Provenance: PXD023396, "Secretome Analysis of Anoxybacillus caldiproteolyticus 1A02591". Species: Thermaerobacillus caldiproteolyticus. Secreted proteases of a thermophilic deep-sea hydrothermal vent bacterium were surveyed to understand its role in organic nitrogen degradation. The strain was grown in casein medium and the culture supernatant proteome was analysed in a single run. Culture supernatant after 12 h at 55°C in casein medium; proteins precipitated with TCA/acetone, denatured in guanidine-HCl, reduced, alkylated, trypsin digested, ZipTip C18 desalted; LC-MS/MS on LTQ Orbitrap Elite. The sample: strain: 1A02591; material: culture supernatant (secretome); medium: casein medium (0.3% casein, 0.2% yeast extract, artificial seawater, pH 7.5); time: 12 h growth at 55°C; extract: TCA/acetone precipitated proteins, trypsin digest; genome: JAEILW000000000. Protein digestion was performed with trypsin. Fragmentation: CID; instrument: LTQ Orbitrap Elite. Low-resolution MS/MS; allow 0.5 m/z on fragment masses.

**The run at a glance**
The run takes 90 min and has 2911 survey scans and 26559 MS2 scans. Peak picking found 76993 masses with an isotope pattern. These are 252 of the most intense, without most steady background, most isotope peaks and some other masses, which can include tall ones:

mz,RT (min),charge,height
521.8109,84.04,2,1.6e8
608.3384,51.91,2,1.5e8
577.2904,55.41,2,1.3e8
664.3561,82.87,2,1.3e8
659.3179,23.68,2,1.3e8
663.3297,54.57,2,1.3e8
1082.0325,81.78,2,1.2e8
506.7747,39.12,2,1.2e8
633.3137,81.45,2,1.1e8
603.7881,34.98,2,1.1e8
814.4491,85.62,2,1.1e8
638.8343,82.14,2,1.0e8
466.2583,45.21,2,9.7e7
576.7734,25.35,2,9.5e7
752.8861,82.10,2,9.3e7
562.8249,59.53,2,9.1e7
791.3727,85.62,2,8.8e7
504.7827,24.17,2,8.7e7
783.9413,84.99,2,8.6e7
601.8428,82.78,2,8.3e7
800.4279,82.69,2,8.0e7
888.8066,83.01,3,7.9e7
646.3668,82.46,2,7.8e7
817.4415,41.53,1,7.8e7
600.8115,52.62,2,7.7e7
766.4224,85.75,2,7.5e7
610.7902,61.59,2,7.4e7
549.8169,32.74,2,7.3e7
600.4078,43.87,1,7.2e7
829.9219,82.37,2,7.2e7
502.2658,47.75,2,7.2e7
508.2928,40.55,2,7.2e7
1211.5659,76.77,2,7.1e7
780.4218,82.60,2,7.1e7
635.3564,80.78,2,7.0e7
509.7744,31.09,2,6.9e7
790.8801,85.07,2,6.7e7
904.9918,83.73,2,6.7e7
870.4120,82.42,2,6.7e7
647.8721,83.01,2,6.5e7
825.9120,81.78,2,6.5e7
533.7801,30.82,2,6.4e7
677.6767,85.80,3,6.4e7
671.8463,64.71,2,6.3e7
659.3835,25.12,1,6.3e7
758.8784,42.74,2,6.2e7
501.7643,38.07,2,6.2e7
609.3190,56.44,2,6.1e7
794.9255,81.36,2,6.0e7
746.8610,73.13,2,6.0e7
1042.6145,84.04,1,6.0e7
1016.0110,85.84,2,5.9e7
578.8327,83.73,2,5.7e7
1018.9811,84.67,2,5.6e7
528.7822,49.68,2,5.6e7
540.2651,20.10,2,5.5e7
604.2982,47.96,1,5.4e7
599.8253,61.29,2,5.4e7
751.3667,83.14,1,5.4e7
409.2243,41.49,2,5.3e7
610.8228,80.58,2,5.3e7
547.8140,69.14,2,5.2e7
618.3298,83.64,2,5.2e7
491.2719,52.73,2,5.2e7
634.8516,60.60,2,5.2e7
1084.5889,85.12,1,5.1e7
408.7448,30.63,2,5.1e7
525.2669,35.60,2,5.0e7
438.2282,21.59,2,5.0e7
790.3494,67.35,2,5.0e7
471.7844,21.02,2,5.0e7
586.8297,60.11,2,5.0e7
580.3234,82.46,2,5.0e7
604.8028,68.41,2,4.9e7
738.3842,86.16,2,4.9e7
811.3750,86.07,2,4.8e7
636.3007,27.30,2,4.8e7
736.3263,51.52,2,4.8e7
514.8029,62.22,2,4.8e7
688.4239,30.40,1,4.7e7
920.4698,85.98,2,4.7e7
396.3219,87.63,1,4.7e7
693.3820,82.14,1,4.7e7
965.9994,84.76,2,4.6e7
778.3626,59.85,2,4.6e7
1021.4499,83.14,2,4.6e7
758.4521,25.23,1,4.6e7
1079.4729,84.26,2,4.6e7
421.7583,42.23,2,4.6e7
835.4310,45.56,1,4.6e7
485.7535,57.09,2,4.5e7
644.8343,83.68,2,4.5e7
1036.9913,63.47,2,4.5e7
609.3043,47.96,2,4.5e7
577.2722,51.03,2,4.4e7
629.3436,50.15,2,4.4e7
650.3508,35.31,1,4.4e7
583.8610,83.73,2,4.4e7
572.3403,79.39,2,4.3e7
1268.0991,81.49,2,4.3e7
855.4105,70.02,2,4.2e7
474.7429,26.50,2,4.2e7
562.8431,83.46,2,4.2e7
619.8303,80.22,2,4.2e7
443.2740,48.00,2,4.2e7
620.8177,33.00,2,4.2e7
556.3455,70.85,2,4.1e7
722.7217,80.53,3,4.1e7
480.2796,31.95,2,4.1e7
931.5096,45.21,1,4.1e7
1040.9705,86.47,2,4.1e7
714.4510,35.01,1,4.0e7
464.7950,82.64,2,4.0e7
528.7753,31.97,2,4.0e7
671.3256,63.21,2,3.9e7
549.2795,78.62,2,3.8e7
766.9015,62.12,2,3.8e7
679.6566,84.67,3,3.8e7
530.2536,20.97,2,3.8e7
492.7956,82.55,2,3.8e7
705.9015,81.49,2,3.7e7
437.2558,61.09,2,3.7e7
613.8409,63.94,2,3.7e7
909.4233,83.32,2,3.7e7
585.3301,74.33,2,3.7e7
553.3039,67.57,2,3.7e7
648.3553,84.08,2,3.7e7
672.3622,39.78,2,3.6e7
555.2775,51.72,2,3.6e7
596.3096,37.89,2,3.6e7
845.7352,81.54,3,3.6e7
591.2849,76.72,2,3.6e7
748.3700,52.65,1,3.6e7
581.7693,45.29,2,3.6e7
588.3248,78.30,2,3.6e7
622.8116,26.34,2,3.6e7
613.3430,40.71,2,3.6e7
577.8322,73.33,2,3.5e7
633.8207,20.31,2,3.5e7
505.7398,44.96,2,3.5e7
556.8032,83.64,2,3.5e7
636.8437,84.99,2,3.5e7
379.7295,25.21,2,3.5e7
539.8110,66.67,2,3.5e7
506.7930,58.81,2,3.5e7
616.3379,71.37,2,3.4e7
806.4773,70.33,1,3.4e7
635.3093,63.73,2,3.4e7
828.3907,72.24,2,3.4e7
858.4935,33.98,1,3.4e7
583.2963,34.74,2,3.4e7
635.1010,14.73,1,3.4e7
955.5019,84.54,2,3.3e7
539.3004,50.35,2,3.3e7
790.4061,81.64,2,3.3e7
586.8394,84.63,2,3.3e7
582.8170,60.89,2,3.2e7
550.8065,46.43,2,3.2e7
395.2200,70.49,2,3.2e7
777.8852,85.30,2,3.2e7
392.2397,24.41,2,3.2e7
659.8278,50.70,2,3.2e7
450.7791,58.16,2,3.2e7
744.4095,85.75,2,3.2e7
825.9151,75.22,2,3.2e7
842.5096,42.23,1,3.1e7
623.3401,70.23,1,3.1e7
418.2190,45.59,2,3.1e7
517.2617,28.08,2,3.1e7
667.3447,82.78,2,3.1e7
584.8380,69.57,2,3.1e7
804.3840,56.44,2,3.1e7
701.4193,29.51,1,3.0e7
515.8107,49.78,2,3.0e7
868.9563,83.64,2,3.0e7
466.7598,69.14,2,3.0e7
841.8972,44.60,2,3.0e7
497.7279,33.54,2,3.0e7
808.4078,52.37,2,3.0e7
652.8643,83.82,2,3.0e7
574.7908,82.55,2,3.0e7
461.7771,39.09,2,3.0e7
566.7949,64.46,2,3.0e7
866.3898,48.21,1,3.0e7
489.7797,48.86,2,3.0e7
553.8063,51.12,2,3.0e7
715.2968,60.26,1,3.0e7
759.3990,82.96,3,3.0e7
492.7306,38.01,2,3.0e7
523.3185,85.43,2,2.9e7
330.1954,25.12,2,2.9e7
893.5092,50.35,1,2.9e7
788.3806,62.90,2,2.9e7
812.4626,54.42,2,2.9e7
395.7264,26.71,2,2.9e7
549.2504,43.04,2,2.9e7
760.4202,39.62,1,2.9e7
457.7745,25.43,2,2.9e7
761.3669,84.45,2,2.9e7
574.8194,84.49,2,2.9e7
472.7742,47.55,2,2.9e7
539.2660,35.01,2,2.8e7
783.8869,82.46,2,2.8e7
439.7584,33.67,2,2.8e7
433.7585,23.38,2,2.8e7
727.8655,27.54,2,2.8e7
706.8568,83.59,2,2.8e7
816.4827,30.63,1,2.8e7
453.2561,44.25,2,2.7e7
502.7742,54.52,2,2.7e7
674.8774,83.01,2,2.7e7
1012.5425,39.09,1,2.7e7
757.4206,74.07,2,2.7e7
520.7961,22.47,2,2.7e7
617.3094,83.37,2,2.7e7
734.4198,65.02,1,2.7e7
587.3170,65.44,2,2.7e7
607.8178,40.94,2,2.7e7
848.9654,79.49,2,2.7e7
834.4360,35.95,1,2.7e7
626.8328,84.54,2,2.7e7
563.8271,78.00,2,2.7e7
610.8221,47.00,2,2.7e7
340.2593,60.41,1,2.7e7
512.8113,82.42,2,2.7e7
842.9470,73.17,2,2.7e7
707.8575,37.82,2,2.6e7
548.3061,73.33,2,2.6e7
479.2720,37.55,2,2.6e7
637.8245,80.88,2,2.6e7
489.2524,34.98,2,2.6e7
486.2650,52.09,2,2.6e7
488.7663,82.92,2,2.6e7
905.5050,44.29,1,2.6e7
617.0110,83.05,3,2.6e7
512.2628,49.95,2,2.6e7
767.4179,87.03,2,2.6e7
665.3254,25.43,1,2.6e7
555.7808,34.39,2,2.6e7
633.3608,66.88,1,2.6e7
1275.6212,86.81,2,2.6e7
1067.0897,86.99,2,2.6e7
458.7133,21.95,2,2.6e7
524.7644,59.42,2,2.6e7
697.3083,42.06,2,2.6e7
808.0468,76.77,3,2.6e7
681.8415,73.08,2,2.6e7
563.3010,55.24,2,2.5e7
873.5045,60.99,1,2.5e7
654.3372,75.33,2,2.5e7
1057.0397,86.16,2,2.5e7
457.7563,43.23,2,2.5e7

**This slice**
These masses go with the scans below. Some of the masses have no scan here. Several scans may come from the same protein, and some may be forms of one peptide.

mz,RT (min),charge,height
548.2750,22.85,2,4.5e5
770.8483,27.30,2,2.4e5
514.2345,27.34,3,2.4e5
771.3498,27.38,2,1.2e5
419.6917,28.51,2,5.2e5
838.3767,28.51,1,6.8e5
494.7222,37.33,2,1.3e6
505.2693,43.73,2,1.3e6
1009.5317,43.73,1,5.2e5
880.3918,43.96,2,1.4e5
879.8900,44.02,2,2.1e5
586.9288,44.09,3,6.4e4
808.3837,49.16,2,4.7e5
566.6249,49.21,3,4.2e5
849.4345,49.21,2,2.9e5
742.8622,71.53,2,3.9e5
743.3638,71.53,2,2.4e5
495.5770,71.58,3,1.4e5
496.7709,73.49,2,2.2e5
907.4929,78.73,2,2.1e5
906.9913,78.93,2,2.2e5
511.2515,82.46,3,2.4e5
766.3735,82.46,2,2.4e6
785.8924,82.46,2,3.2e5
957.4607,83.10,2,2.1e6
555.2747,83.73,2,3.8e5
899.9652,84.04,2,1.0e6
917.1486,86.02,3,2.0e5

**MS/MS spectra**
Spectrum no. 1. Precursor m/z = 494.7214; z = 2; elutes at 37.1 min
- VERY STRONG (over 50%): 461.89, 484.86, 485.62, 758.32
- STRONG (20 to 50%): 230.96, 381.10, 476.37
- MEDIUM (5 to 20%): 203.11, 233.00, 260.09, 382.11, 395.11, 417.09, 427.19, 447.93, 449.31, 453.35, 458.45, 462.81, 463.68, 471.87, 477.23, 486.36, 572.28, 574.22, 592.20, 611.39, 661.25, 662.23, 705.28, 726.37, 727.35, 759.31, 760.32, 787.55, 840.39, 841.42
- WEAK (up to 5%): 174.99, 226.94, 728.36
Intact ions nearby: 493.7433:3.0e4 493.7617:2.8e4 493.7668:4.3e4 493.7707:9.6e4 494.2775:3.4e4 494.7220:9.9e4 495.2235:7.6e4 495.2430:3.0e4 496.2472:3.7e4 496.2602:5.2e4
Identified fragments: y1 +R (174.99); y3 +FY (484.86); y4 +S (572.28); y6 +GE (758.32); b2 +TE (230.96); b4 +GE (417.09); a2 (203.11); a3 (260.09); y6 M+1 (759.31)
Call: TEGESFYR
Assignment confidence: possible, 55%

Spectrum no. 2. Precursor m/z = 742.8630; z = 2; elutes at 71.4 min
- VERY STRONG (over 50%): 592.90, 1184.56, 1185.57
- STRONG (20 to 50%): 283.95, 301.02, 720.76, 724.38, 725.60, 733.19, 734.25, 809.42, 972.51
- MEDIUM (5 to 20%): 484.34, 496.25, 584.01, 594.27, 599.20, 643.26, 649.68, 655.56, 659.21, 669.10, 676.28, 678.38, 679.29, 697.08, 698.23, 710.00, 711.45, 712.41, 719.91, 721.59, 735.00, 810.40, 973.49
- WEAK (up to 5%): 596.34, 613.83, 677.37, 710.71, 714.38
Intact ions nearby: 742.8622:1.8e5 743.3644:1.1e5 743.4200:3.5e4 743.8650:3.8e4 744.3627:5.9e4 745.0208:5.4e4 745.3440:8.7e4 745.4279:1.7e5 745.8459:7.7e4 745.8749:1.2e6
Identified fragments: y4 (484.34); y5 +D (599.20); y7 +PI (809.42); y8 +Y (972.51); y10 +PD (1184.56); y10^2+ (592.90); b2 +WN (301.02); b5 +PDY (676.28); y10-H2O^2+ (584.01); b4-NH3 (496.25); b5-NH3 (659.21); b2-NH3 or y2 (283.95); precursor-H2O^2+ (734.25); b5 M+1 (677.37); y7 M+1 (810.40); y10 M+1 (1185.57)
Call: WNPDYPIDSLHK
Assignment confidence: confident, 99%

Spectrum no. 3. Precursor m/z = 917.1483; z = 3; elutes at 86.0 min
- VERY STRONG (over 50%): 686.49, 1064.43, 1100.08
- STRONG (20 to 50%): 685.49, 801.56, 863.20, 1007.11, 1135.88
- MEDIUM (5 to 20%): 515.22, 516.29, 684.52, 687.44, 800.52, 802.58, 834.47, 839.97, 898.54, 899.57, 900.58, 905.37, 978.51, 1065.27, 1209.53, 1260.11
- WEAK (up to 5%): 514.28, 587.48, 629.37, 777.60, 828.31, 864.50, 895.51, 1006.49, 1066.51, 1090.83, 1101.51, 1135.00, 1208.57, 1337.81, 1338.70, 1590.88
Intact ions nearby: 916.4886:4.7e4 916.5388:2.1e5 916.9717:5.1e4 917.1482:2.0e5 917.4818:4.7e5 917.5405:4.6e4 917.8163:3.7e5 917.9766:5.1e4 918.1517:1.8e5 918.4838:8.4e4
Identified fragments: y13 (1337.81); y15^2+ +SQ[Deamidated] (777.60); y16^2+ +T (828.31); y17^2+ +A (863.20); y19^2+ +MV (978.51); y20^2+ +G (1007.11); y21^2+ +N (1064.43); y22^2+ +A (1100.08); y23^2+ +A (1135.00); y24^2+ +F (1208.57); y25^3+ +T (839.97); y22-H2O^2+ (1090.83); b10-H2O (1006.49); y24-H2O^3+ or y24-NH3^3+ (800.52); y13 M+1 (1338.70)
Call: MTTFAANGMVATSQ[Deamidated]PLAAQAGLDILKK
Assignment confidence: unlikely, 30%
Other candidates: MTTFAANGMVATSQPLAAQ[Deamidated]AGLDILKK [unlikely, 30%]; MTTFAAN[Deamidated]GMVATSQPLAAQAGLDILKK [unlikely, 20%]
Too few site-determining ions to place the modification firmly.

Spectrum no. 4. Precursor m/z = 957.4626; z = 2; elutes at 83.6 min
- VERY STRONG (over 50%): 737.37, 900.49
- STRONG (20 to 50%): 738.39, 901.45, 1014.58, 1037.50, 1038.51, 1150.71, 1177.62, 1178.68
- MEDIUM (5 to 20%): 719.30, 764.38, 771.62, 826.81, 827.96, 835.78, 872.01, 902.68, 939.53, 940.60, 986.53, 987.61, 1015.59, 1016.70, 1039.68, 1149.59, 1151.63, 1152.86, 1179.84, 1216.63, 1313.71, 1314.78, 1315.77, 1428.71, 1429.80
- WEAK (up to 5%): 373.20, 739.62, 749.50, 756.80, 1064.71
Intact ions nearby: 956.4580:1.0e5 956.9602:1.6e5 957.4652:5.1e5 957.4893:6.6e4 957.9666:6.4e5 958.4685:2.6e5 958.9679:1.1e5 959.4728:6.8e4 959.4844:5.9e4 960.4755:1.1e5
Identified fragments: y6 (737.37); y7 +Y (900.49); y8 +H (1037.50); y9 +L (1150.71); y10 +Y (1313.71); y11 +D (1428.71); y12^2+ +L (771.62); b6 (764.38); b8 +LH (1014.58); b9 +Y (1177.62); a8 (986.53); a9 (1149.59); y6 M+1 (738.39); y7 M+1 (901.45); b8 M+1 (1015.59); y8 M+1 (1038.51); y9 M+1 (1151.63); b9 M+1 (1178.68); y11 M+1 (1429.80)
Call: MLQLDYLHYPYSSQR
Assignment confidence: confident, 99%

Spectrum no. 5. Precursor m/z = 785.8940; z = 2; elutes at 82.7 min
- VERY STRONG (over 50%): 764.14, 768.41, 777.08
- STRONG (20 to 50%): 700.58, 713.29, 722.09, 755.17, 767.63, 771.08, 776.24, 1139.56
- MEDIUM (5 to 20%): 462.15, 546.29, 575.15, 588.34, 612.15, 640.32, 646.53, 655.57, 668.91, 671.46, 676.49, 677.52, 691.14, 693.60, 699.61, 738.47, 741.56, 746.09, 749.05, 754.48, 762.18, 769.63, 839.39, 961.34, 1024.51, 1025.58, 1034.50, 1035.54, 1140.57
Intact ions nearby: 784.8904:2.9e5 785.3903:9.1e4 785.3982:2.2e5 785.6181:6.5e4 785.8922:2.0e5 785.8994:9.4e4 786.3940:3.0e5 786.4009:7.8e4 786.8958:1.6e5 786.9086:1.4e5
Identified fragments: y4 (462.15); y5 +I (575.15); y6 +Y (738.47); y7 +T (839.39); y9 +GQ (1024.51); y10 +D (1139.56); y12^2+ +FV (693.60); b5 (546.29); b7-H2O (713.29); precursor-H2O^2+ (776.24); y9 M+1 (1025.58); y10 M+1 (1140.57)
Call: LAFVDGQTYITDAR picked at isotope +1
Assignment confidence: possible, 55%
Other candidates: LAFVDGQ[Deamidated]TYITDAR [unlikely, 35%]
A deamidated peptide is hard to tell from a heavier isotope of the unmodified one.

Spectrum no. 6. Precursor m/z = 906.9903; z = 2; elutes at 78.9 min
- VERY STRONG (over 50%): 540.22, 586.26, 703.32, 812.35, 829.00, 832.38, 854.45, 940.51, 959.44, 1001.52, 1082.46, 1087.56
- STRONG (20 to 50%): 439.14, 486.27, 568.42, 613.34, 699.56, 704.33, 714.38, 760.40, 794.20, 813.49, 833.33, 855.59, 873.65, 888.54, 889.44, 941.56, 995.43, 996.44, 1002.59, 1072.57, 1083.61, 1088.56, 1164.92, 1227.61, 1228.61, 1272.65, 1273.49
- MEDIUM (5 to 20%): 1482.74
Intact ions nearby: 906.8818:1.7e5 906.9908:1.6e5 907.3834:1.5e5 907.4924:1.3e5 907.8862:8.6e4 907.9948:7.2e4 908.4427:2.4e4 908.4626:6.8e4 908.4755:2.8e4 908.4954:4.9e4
Identified fragments: y6 (586.26); y8 +PE (812.35); y9 +F (959.44); y10 +L (1072.57); y12 +EA (1272.65); b8 (854.45); b9 +F (1001.52); b11 +PE (1227.61); b14 +PGT (1482.74); y8 M+1 (813.49); b8 M+1 (855.59); b9 M+1 (1002.59); b11 M+1 (1228.61)
Call: KLIGEEALFPEPGTPSK
Assignment confidence: probable, 90%

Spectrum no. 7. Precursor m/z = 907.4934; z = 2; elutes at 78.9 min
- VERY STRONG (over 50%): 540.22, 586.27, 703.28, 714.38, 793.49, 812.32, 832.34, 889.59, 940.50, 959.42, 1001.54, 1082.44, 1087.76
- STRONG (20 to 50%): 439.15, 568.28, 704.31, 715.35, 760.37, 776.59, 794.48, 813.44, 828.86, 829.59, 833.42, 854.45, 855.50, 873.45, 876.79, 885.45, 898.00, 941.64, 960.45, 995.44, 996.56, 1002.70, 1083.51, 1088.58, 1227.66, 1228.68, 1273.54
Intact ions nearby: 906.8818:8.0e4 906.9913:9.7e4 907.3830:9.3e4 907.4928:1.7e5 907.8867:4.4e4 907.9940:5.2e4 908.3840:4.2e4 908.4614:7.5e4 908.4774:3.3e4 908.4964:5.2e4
Identified fragments: y6 (586.27); y7 +E (715.35); y8 +P (812.32); y9 +F (959.42); b8 (854.45); b9 +F (1001.54); b11 +PE (1227.66); y6-H2O (568.28); precursor-H2O^2+ (898.00); y8 M+1 (813.44); b8 M+1 (855.50); y9 M+1 (960.45); b9 M+1 (1002.70); b11 M+1 (1228.68)
Call: KLIGEEALFPEPGTPSK picked at isotope +1
Assignment confidence: probable, 90%

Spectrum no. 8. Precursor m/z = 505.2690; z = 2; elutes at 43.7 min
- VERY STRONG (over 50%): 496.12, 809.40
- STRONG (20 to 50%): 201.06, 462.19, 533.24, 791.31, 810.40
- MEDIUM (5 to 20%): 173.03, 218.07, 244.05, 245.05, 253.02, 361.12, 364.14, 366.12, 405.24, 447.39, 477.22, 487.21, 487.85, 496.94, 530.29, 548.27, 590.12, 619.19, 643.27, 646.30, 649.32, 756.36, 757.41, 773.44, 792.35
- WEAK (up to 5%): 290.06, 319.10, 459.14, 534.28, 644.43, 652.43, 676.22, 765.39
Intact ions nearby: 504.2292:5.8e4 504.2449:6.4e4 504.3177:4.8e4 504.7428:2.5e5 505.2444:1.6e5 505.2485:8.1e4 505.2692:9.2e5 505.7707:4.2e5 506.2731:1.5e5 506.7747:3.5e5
Identified fragments: y2 +DR (290.06); y3 +A (361.12); y4 +T (462.19); y5 +A (533.24); y6 +L (646.30); y7 +Y (809.40); y7^2+ (405.24); b2 +TV (201.06); b3 +Y (364.14); b4 +L (477.22); b5 +A (548.27); b6 +T (649.32); y7-H2O (791.31); b4-H2O (459.14); b5-H2O (530.29); a2 (173.03); precursor-H2O^2+ (496.12); y5 M+1 (534.28); y7 M+1 (810.40)
Call: TVYLATADR
Assignment confidence: confident, 99%

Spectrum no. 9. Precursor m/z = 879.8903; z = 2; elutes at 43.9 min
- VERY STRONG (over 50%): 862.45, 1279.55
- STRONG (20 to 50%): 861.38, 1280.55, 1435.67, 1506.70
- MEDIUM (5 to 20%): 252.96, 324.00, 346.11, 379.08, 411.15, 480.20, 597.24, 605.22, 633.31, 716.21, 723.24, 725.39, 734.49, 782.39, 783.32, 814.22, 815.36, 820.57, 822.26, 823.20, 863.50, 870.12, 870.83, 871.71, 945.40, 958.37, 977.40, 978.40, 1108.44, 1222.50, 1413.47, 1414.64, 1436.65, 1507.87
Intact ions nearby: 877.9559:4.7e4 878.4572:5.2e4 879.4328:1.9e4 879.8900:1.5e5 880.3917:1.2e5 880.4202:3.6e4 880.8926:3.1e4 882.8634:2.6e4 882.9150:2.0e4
Identified fragments: y3 +AQK (346.11); y6 +TYD (725.39); y7 +G (782.39); y8 +Y (945.40); y9 +Y (1108.44); y10 +N (1222.50); y11 +G (1279.55); y13 +GV (1435.67); y14 +A (1506.70); y15^2+ +H (822.26); b2 +DH (252.96); b3 +A (324.00); b5 +GV (480.20); b8 +GNY (814.22); b9 +Y (977.40); b13 (1413.47); b7-H2O (633.31); precursor-H2O^2+ (870.83); y7 M+1 (783.32); b8 M+1 (815.36); b9 M+1 (978.40); b13 M+1 (1414.64); y13 M+1 (1436.65); y14 M+1 (1507.87)
Call: DHAGVGNYYGTYDAQK
Assignment confidence: confident, 99%

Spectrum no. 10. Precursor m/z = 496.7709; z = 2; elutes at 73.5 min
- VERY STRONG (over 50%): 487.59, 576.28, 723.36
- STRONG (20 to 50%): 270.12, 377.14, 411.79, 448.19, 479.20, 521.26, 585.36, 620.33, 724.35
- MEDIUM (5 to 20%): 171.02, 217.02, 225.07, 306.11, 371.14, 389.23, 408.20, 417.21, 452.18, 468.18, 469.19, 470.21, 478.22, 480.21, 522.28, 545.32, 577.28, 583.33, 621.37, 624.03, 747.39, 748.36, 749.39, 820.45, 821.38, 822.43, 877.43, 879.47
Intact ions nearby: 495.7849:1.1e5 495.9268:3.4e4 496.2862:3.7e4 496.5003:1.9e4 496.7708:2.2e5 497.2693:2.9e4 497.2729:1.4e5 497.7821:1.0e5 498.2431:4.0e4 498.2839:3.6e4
Identified fragments: y2 +MR (306.11); y3 +A (377.14); y4 +A (448.19); y5 +Q (576.28); y6 +F (723.36); y7 +V (822.43); y7^2+ (411.79); y8 +G (879.47); b2 +LG (171.02); b3 +V (270.12); b4 +F (417.21); b5 +Q (545.32); a4 (389.23); precursor-H2O^2+ (487.59); y5 M+1 (577.28); y6 M+1 (724.35)
Call: LGVFQAAMR
Assignment confidence: confident, 99%

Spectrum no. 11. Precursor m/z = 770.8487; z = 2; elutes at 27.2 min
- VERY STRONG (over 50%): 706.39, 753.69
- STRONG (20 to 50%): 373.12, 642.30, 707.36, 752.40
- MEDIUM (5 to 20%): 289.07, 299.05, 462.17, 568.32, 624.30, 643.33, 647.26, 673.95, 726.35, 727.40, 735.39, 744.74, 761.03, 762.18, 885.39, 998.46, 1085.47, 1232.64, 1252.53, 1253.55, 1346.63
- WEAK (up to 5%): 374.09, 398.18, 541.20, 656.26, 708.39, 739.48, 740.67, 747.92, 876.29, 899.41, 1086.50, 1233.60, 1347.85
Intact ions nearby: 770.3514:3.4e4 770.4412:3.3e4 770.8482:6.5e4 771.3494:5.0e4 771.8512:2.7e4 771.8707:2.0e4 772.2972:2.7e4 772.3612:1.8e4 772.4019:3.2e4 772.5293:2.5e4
Identified fragments: y2 +NR (289.07); y4 +HD (541.20); y5 +T (642.30); y7 +NE (885.39); y8 +L (998.46); y9 +S (1085.47); y10 +F (1232.64); y11 +N (1346.63); y11^2+ (673.95); b6 (656.26); b8 +NE (899.41); b11 +THD (1252.53); y5-H2O (624.30); b7-H2O (752.40); precursor-H2O^2+ (762.18); y5 M+1 (643.33); y9 M+1 (1086.50); y10 M+1 (1233.60); b11 M+1 (1253.55)
Call: GHNFSLNETHDNR
Assignment confidence: confident, 99%

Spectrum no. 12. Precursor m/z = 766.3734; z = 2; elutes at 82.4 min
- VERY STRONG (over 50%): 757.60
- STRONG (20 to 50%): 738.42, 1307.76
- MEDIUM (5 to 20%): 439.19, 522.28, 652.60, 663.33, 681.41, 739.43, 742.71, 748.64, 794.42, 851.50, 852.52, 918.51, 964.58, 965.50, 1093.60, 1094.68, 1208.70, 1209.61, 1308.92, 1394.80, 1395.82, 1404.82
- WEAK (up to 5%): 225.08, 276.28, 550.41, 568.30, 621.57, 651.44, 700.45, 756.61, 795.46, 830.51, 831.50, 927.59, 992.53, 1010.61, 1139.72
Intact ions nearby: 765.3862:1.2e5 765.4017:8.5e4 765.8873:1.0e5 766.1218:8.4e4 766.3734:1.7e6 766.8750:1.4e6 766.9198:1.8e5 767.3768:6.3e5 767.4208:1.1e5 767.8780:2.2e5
Identified fragments: y4 (522.28); y5 +E (651.44); y6 +S (738.42); y7 +L (851.50); y8 +L (964.58); y9 +E (1093.60); y10 +D (1208.70); y11 +V (1307.76); y12 +S (1394.80); b2 +HS (225.08); b4 +VD (439.19); b5 +E (568.30); b6 +L (681.41); b7 +L (794.42); b9 +SE (1010.61); b10 +E (1139.72); b5-H2O (550.41); b6-H2O (663.33); b9-H2O (992.53); precursor-H2O^2+ (757.60); y6 M+1 (739.43); b7 M+1 (795.46); y7 M+1 (852.52); y8 M+1 (965.50); y9 M+1 (1094.68); y10 M+1 (1209.61); y11 M+1 (1308.92); y12 M+1 (1395.82)
Call: HSVDELLSEEFAR
Assignment confidence: confident, 99%

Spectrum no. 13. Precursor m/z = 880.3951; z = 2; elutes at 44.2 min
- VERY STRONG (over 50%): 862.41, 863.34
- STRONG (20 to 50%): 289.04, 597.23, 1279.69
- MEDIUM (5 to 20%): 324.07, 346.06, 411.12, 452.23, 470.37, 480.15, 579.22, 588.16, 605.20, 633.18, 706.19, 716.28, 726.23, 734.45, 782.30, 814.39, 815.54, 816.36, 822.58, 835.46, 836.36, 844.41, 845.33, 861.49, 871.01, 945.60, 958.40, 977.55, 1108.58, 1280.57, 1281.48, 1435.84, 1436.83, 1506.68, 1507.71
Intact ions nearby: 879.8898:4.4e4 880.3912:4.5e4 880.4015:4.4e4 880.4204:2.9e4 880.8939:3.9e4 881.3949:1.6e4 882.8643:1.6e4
Identified fragments: y7 (782.30); y8 +Y (945.60); y9 +Y (1108.58); y11 +GN (1279.69); y13 +GV (1435.84); y14 +A (1506.68); y15^2+ +H (822.58); b3 +DHA (324.07); b5 +GV (480.15); b8 +GNY (814.39); b9 +Y (977.55); b7-H2O (633.18); a5 (452.23); precursor-H2O^2+ (871.01); y13 M+1 (1436.83); y14 M+1 (1507.71)
Call: DHAGVGNYYGTYDAQK picked at isotope +1
Assignment confidence: confident, 99%

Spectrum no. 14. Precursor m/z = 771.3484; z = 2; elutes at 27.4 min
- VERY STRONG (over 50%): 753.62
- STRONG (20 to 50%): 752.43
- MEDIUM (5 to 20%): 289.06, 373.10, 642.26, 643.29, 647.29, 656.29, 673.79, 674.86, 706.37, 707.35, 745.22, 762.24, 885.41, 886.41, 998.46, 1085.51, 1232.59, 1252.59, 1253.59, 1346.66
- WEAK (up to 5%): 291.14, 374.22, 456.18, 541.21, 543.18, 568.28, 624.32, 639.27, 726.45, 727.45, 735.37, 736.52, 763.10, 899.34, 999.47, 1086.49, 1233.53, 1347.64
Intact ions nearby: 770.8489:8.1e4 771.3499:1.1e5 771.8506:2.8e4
Identified fragments: y2 +NR (289.06); y4 +HD (541.21); y5 +T (642.26); y7 +NE (885.41); y8 +L (998.46); y9 +S (1085.51); y10 +F (1232.59); y11 +N (1346.66); y11^2+ (673.79); b4 (456.18); b6 +SL (656.29); b8 +NE (899.34); b11 +THD (1252.59); y5-H2O (624.32); b3-H2O (291.14); b6-NH3 (639.27); b7-H2O (752.43); y5 M+1 (643.29); y7 M+1 (886.41); y8 M+1 (999.47); y9 M+1 (1086.49); y10 M+1 (1233.53); b11 M+1 (1253.59); y11 M+1 (1347.64)
Call: GHNFSLNETHDNR picked at isotope +1
Assignment confidence: confident, 99%

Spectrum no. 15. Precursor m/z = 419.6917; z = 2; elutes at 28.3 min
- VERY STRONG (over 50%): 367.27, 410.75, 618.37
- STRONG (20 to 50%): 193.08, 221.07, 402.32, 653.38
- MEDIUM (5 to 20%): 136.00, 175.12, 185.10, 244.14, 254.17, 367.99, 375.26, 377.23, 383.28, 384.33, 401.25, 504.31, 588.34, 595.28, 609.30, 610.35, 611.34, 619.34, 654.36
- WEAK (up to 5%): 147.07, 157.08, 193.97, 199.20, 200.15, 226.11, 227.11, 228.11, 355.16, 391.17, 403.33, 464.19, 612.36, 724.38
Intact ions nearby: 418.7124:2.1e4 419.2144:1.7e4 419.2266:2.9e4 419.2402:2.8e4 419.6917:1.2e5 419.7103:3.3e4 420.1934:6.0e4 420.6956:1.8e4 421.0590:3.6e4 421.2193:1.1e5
Identified fragments: y1 +K (147.07); y2 +P (244.14); y3 +M (375.26); y4 +E (504.31); y5 +N (618.37); y6^2+ +Y (391.17); b2 +GY (221.07); b4 +NE (464.19); b5 +M (595.28); y2-H2O (226.11); y2-NH3 (227.11); a2 (193.08); precursor-H2O^2+ (410.75); imm. Y (136.00); y5 M+1 (619.34)
Call: GYNEMPK
Assignment confidence: confident, 99%

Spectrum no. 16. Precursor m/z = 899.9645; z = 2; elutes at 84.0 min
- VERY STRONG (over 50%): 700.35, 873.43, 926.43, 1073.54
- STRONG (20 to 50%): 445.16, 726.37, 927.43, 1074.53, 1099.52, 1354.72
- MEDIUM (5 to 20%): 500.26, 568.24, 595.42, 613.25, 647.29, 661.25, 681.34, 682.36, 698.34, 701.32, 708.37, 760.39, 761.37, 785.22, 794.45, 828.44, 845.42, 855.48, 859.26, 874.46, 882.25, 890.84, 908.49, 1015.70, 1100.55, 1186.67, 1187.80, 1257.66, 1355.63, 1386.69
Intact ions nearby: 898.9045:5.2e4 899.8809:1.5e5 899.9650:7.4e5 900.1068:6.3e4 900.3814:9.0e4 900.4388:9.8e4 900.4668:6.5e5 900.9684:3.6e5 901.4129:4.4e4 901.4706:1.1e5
Identified fragments: y5 (445.16); y8 +PGT (700.35); y10 +PE (926.43); y11 +F (1073.54); y12 +L (1186.67); y13 +A (1257.66); y14 +E (1386.69); b6 (613.25); b7 +L (726.37); b8 +F (873.43); b10 +PE (1099.52); b13 +PGT (1354.72); y8-H2O (682.36); y10-H2O (908.49); b6-H2O (595.42); b7-H2O (708.37); b8-H2O (855.48); a7 (698.34); a8 (845.42); precursor-H2O^2+ (890.84); y8 M+1 (701.32); b8 M+1 (874.46); y10 M+1 (927.43); y11 M+1 (1074.53); b10 M+1 (1100.55); y12 M+1 (1187.80); b13 M+1 (1355.63)
Call: LIGEEALFPEPGTPSKGG
Assignment confidence: probable, 90%

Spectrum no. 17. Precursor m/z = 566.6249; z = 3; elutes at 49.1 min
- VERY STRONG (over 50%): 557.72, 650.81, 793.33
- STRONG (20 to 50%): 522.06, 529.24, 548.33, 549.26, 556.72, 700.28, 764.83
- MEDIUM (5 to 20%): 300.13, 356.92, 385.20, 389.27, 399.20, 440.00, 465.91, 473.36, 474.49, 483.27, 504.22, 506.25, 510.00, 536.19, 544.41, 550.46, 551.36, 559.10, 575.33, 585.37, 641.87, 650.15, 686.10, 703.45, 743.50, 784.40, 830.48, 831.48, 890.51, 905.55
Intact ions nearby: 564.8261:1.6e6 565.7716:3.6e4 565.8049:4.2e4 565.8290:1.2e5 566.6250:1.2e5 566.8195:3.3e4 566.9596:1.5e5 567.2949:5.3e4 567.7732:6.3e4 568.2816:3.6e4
Identified fragments: y3 +TLR (389.27); y4 +D (504.22); y5 +A (575.33); y6^2+ +H (356.92); y9^2+ +SKD (522.06); y10^2+ +A (557.72); y11^2+ +W (650.81); y12^2+ +V (700.28); y13^2+ +E (764.83); y14^2+ +G (793.33); y14^3+ (529.24); b3 +IGE (300.13); b4 +V (399.20); b5 +W (585.37); b7 +AS (743.50)
Call: IGEVWASKDHADTLR
Assignment confidence: confident, 99%

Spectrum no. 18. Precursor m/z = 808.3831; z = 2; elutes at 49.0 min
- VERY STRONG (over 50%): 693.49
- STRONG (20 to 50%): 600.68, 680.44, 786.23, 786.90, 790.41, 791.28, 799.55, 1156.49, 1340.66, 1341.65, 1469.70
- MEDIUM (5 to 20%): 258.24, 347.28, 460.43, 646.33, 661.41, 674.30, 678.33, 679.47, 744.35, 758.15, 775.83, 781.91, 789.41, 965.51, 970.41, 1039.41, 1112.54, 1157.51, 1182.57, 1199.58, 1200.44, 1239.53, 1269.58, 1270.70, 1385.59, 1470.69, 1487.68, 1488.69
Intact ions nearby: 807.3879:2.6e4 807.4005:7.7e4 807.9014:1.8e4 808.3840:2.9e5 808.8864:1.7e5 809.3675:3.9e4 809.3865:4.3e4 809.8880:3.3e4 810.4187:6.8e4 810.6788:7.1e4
Identified fragments: y3 +AEK (347.28); y4 +L (460.43); y6 +GE (646.33); y8 +YR (965.51); y9 +F (1112.54); y10 +S (1199.58); y12 +GE (1385.59); y12^2+ (693.49); y13^2+ +E (758.15); b8 (970.41); b10 +GE (1156.49); b11 +L (1269.58); b12 +A (1340.66); b13 +E (1469.70); y2-H2O (258.24); y10-NH3 (1182.57); precursor-H2O^2+ (799.55); b10 M+1 (1157.51); y10 M+1 (1200.44); b12 M+1 (1341.65); b13 M+1 (1470.69)
Call: TEGESFYRGELAEK
Assignment confidence: confident, 99%

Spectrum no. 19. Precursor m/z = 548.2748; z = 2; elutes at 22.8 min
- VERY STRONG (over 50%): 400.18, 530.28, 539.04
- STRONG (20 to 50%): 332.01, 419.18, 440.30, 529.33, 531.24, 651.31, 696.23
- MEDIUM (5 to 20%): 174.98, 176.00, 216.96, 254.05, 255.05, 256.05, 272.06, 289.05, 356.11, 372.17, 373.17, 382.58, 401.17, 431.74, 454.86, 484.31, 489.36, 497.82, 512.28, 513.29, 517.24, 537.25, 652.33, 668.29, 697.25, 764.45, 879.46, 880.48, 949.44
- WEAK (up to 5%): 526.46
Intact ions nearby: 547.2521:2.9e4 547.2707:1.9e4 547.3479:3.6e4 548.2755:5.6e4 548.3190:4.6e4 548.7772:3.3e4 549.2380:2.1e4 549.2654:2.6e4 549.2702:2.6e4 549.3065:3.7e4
Identified fragments: y4 (400.18); y5 +H (537.25); y6 +N (651.31); y7 +L (764.45); y7^2+ (382.58); y8 +D (879.46); y8^2+ (440.30); y9^2+ +D (497.82); b2 +TD (216.96); b3 +D (332.01); b6 +LNH (696.23); b9 +PGV (949.44); a6 (668.29); precursor-H2O^2+ (539.04); y4 M+1 (401.17); y6 M+1 (652.33); b6 M+1 (697.25); y8 M+1 (880.48)
Call: TDDLNHPGVK
Assignment confidence: confident, 99%

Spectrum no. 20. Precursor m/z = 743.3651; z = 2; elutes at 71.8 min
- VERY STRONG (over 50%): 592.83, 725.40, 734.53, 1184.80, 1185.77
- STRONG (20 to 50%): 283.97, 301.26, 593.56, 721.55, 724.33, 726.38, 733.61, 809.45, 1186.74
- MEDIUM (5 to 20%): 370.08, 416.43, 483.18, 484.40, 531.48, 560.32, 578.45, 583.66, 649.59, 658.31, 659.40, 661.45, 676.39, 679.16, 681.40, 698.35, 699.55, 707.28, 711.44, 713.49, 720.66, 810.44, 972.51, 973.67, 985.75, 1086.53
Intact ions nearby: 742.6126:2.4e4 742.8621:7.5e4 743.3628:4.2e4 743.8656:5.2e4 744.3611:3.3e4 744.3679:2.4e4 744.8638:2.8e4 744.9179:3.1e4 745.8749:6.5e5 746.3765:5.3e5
Identified fragments: y4 (484.40); y7 +PID (809.45); y8 +Y (972.51); y10 +PD (1184.80); y10^2+ (592.83); b2 +WN (301.26); b5 +PDY (676.39); b5-H2O (658.31); b5-NH3 (659.40); precursor-H2O^2+ (733.61); y7 M+1 (810.44); y8 M+1 (973.67); y10 M+1 (1185.77)
Call: WNPDYPIDSLHK picked at isotope +1
Assignment confidence: confident, 99%

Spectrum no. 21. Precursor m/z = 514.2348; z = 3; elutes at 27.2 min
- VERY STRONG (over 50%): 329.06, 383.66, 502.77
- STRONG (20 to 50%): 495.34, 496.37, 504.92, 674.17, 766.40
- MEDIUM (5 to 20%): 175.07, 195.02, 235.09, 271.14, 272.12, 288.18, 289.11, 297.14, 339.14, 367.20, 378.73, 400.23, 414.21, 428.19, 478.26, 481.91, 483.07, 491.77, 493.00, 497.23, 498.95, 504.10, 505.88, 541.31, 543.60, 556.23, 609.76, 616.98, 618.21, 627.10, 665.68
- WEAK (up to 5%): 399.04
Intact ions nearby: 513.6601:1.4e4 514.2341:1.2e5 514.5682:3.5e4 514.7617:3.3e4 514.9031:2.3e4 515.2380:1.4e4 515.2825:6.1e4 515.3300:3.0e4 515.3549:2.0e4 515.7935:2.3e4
The same neutral mass as scan 11, at another charge and at about the same time. The peaks in common include scan 11's y2, y4 and y11^2+.
Identified fragments: y1 +R (175.07); y2 +N (289.11); y4 +HD (541.31); y9^2+ (543.60); y10^2+ +F (616.98); y11^2+ +N (674.17); y12^3+ +H (495.34); b2 +GH (195.02); b6^2+ (329.06); b11^2+ (627.10); b9-H2O^2+ (491.77)
Call: GHNFSLNETHDNR
Assignment confidence: confident, 99%

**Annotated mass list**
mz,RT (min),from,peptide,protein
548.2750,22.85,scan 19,TDDLNHPGVK,sat
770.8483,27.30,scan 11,GHNFSLNETHDNR,Gamma-glutamyltranspeptidase/glutathione hydrolase (A0A7V9Z5W5)
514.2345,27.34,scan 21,GHNFSLNETHDNR,Gamma-glutamyltranspeptidase/glutathione hydrolase (A0A7V9Z5W5)
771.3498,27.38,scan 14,GHNFSLNETHDNR picked at isotope +1,Gamma-glutamyltranspeptidase/glutathione hydrolase (A0A7V9Z5W5)
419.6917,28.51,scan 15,GYNEMPK,Gamma-glutamyltranspeptidase/glutathione hydrolase (A0A7V9Z5W5)
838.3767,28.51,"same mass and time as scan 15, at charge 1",GYNEMPK,Gamma-glutamyltranspeptidase/glutathione hydrolase (A0A7V9Z5W5)
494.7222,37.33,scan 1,TEGESFYR (uncertain),"Gamma-glutamyltranspeptidase/glutathione hydrolase (A0A7V9Z5W5), if the peptide is right"
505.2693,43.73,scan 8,TVYLATADR,Gamma-glutamyltranspeptidase/glutathione hydrolase (A0A7V9Z5W5)
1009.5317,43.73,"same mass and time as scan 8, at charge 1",TVYLATADR,Gamma-glutamyltranspeptidase/glutathione hydrolase (A0A7V9Z5W5)
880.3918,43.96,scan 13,DHAGVGNYYGTYDAQK picked at isotope +1,sat
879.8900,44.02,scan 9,DHAGVGNYYGTYDAQK,sat
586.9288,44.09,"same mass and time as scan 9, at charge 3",DHAGVGNYYGTYDAQK,sat
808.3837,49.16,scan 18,TEGESFYRGELAEK,Gamma-glutamyltranspeptidase/glutathione hydrolase (A0A7V9Z5W5)
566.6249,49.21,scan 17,IGEVWASKDHADTLR,Gamma-glutamyltranspeptidase/glutathione hydrolase (A0A7V9Z5W5)
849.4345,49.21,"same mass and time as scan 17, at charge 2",IGEVWASKDHADTLR,Gamma-glutamyltranspeptidase/glutathione hydrolase (A0A7V9Z5W5)
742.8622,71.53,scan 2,WNPDYPIDSLHK,sat
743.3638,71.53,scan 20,WNPDYPIDSLHK picked at isotope +1,sat
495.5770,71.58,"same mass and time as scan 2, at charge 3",WNPDYPIDSLHK,sat
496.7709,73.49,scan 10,LGVFQAAMR,sat
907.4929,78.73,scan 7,KLIGEEALFPEPGTPSK picked at isotope +1,Gamma-glutamyltranspeptidase/glutathione hydrolase (A0A7V9Z5W5)
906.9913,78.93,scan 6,KLIGEEALFPEPGTPSK,Gamma-glutamyltranspeptidase/glutathione hydrolase (A0A7V9Z5W5)
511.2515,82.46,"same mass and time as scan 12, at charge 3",HSVDELLSEEFAR,Gamma-glutamyltranspeptidase/glutathione hydrolase (A0A7V9Z5W5)
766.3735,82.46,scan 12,HSVDELLSEEFAR,Gamma-glutamyltranspeptidase/glutathione hydrolase (A0A7V9Z5W5)
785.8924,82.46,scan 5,LAFVDGQTYITDAR picked at isotope +1 (uncertain),Gamma-glutamyltranspeptidase/glutathione hydrolase (A0A7V9Z5W5)
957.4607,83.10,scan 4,MLQLDYLHYPYSSQR,Gamma-glutamyltranspeptidase/glutathione hydrolase (A0A7V9Z5W5)
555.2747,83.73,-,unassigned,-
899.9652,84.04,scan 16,LIGEEALFPEPGTPSKGG,Gamma-glutamyltranspeptidase/glutathione hydrolase (A0A7V9Z5W5)
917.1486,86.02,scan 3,MTTFAANGMVATSQ[Deamidated]PLAAQAGLDILKK (only a guess),"Gamma-glutamyltranspeptidase/glutathione hydrolase (A0A7V9Z5W5), if the peptide is right"

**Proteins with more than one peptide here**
- Scans 2, 9, 10, 13, 19 and 20: 4 peptides of Sulfate adenylyltransferase (sat, A0A7V9Z9B5, Thermaerobacillus caldiproteolyticus). These scans cover residues 15-26, 127-136, 248-256 and 283-298 of its 386 residues.
- Scans 4, 5, 6, 7, 8, 11, 12, 14, 15, 16, 17, 18 and 21: 10 peptides of Gamma-glutamyltranspeptidase/glutathione hydrolase (HNR31_001270, A0A7V9Z5W5, Thermaerobacillus caldiproteolyticus). These scans cover residues 1-15, 103-109, 193-207, 212-225, 304-317, 321-333, 337-364 and 396-408 of its 537 residues. Scans 1 and 3 may belong here too.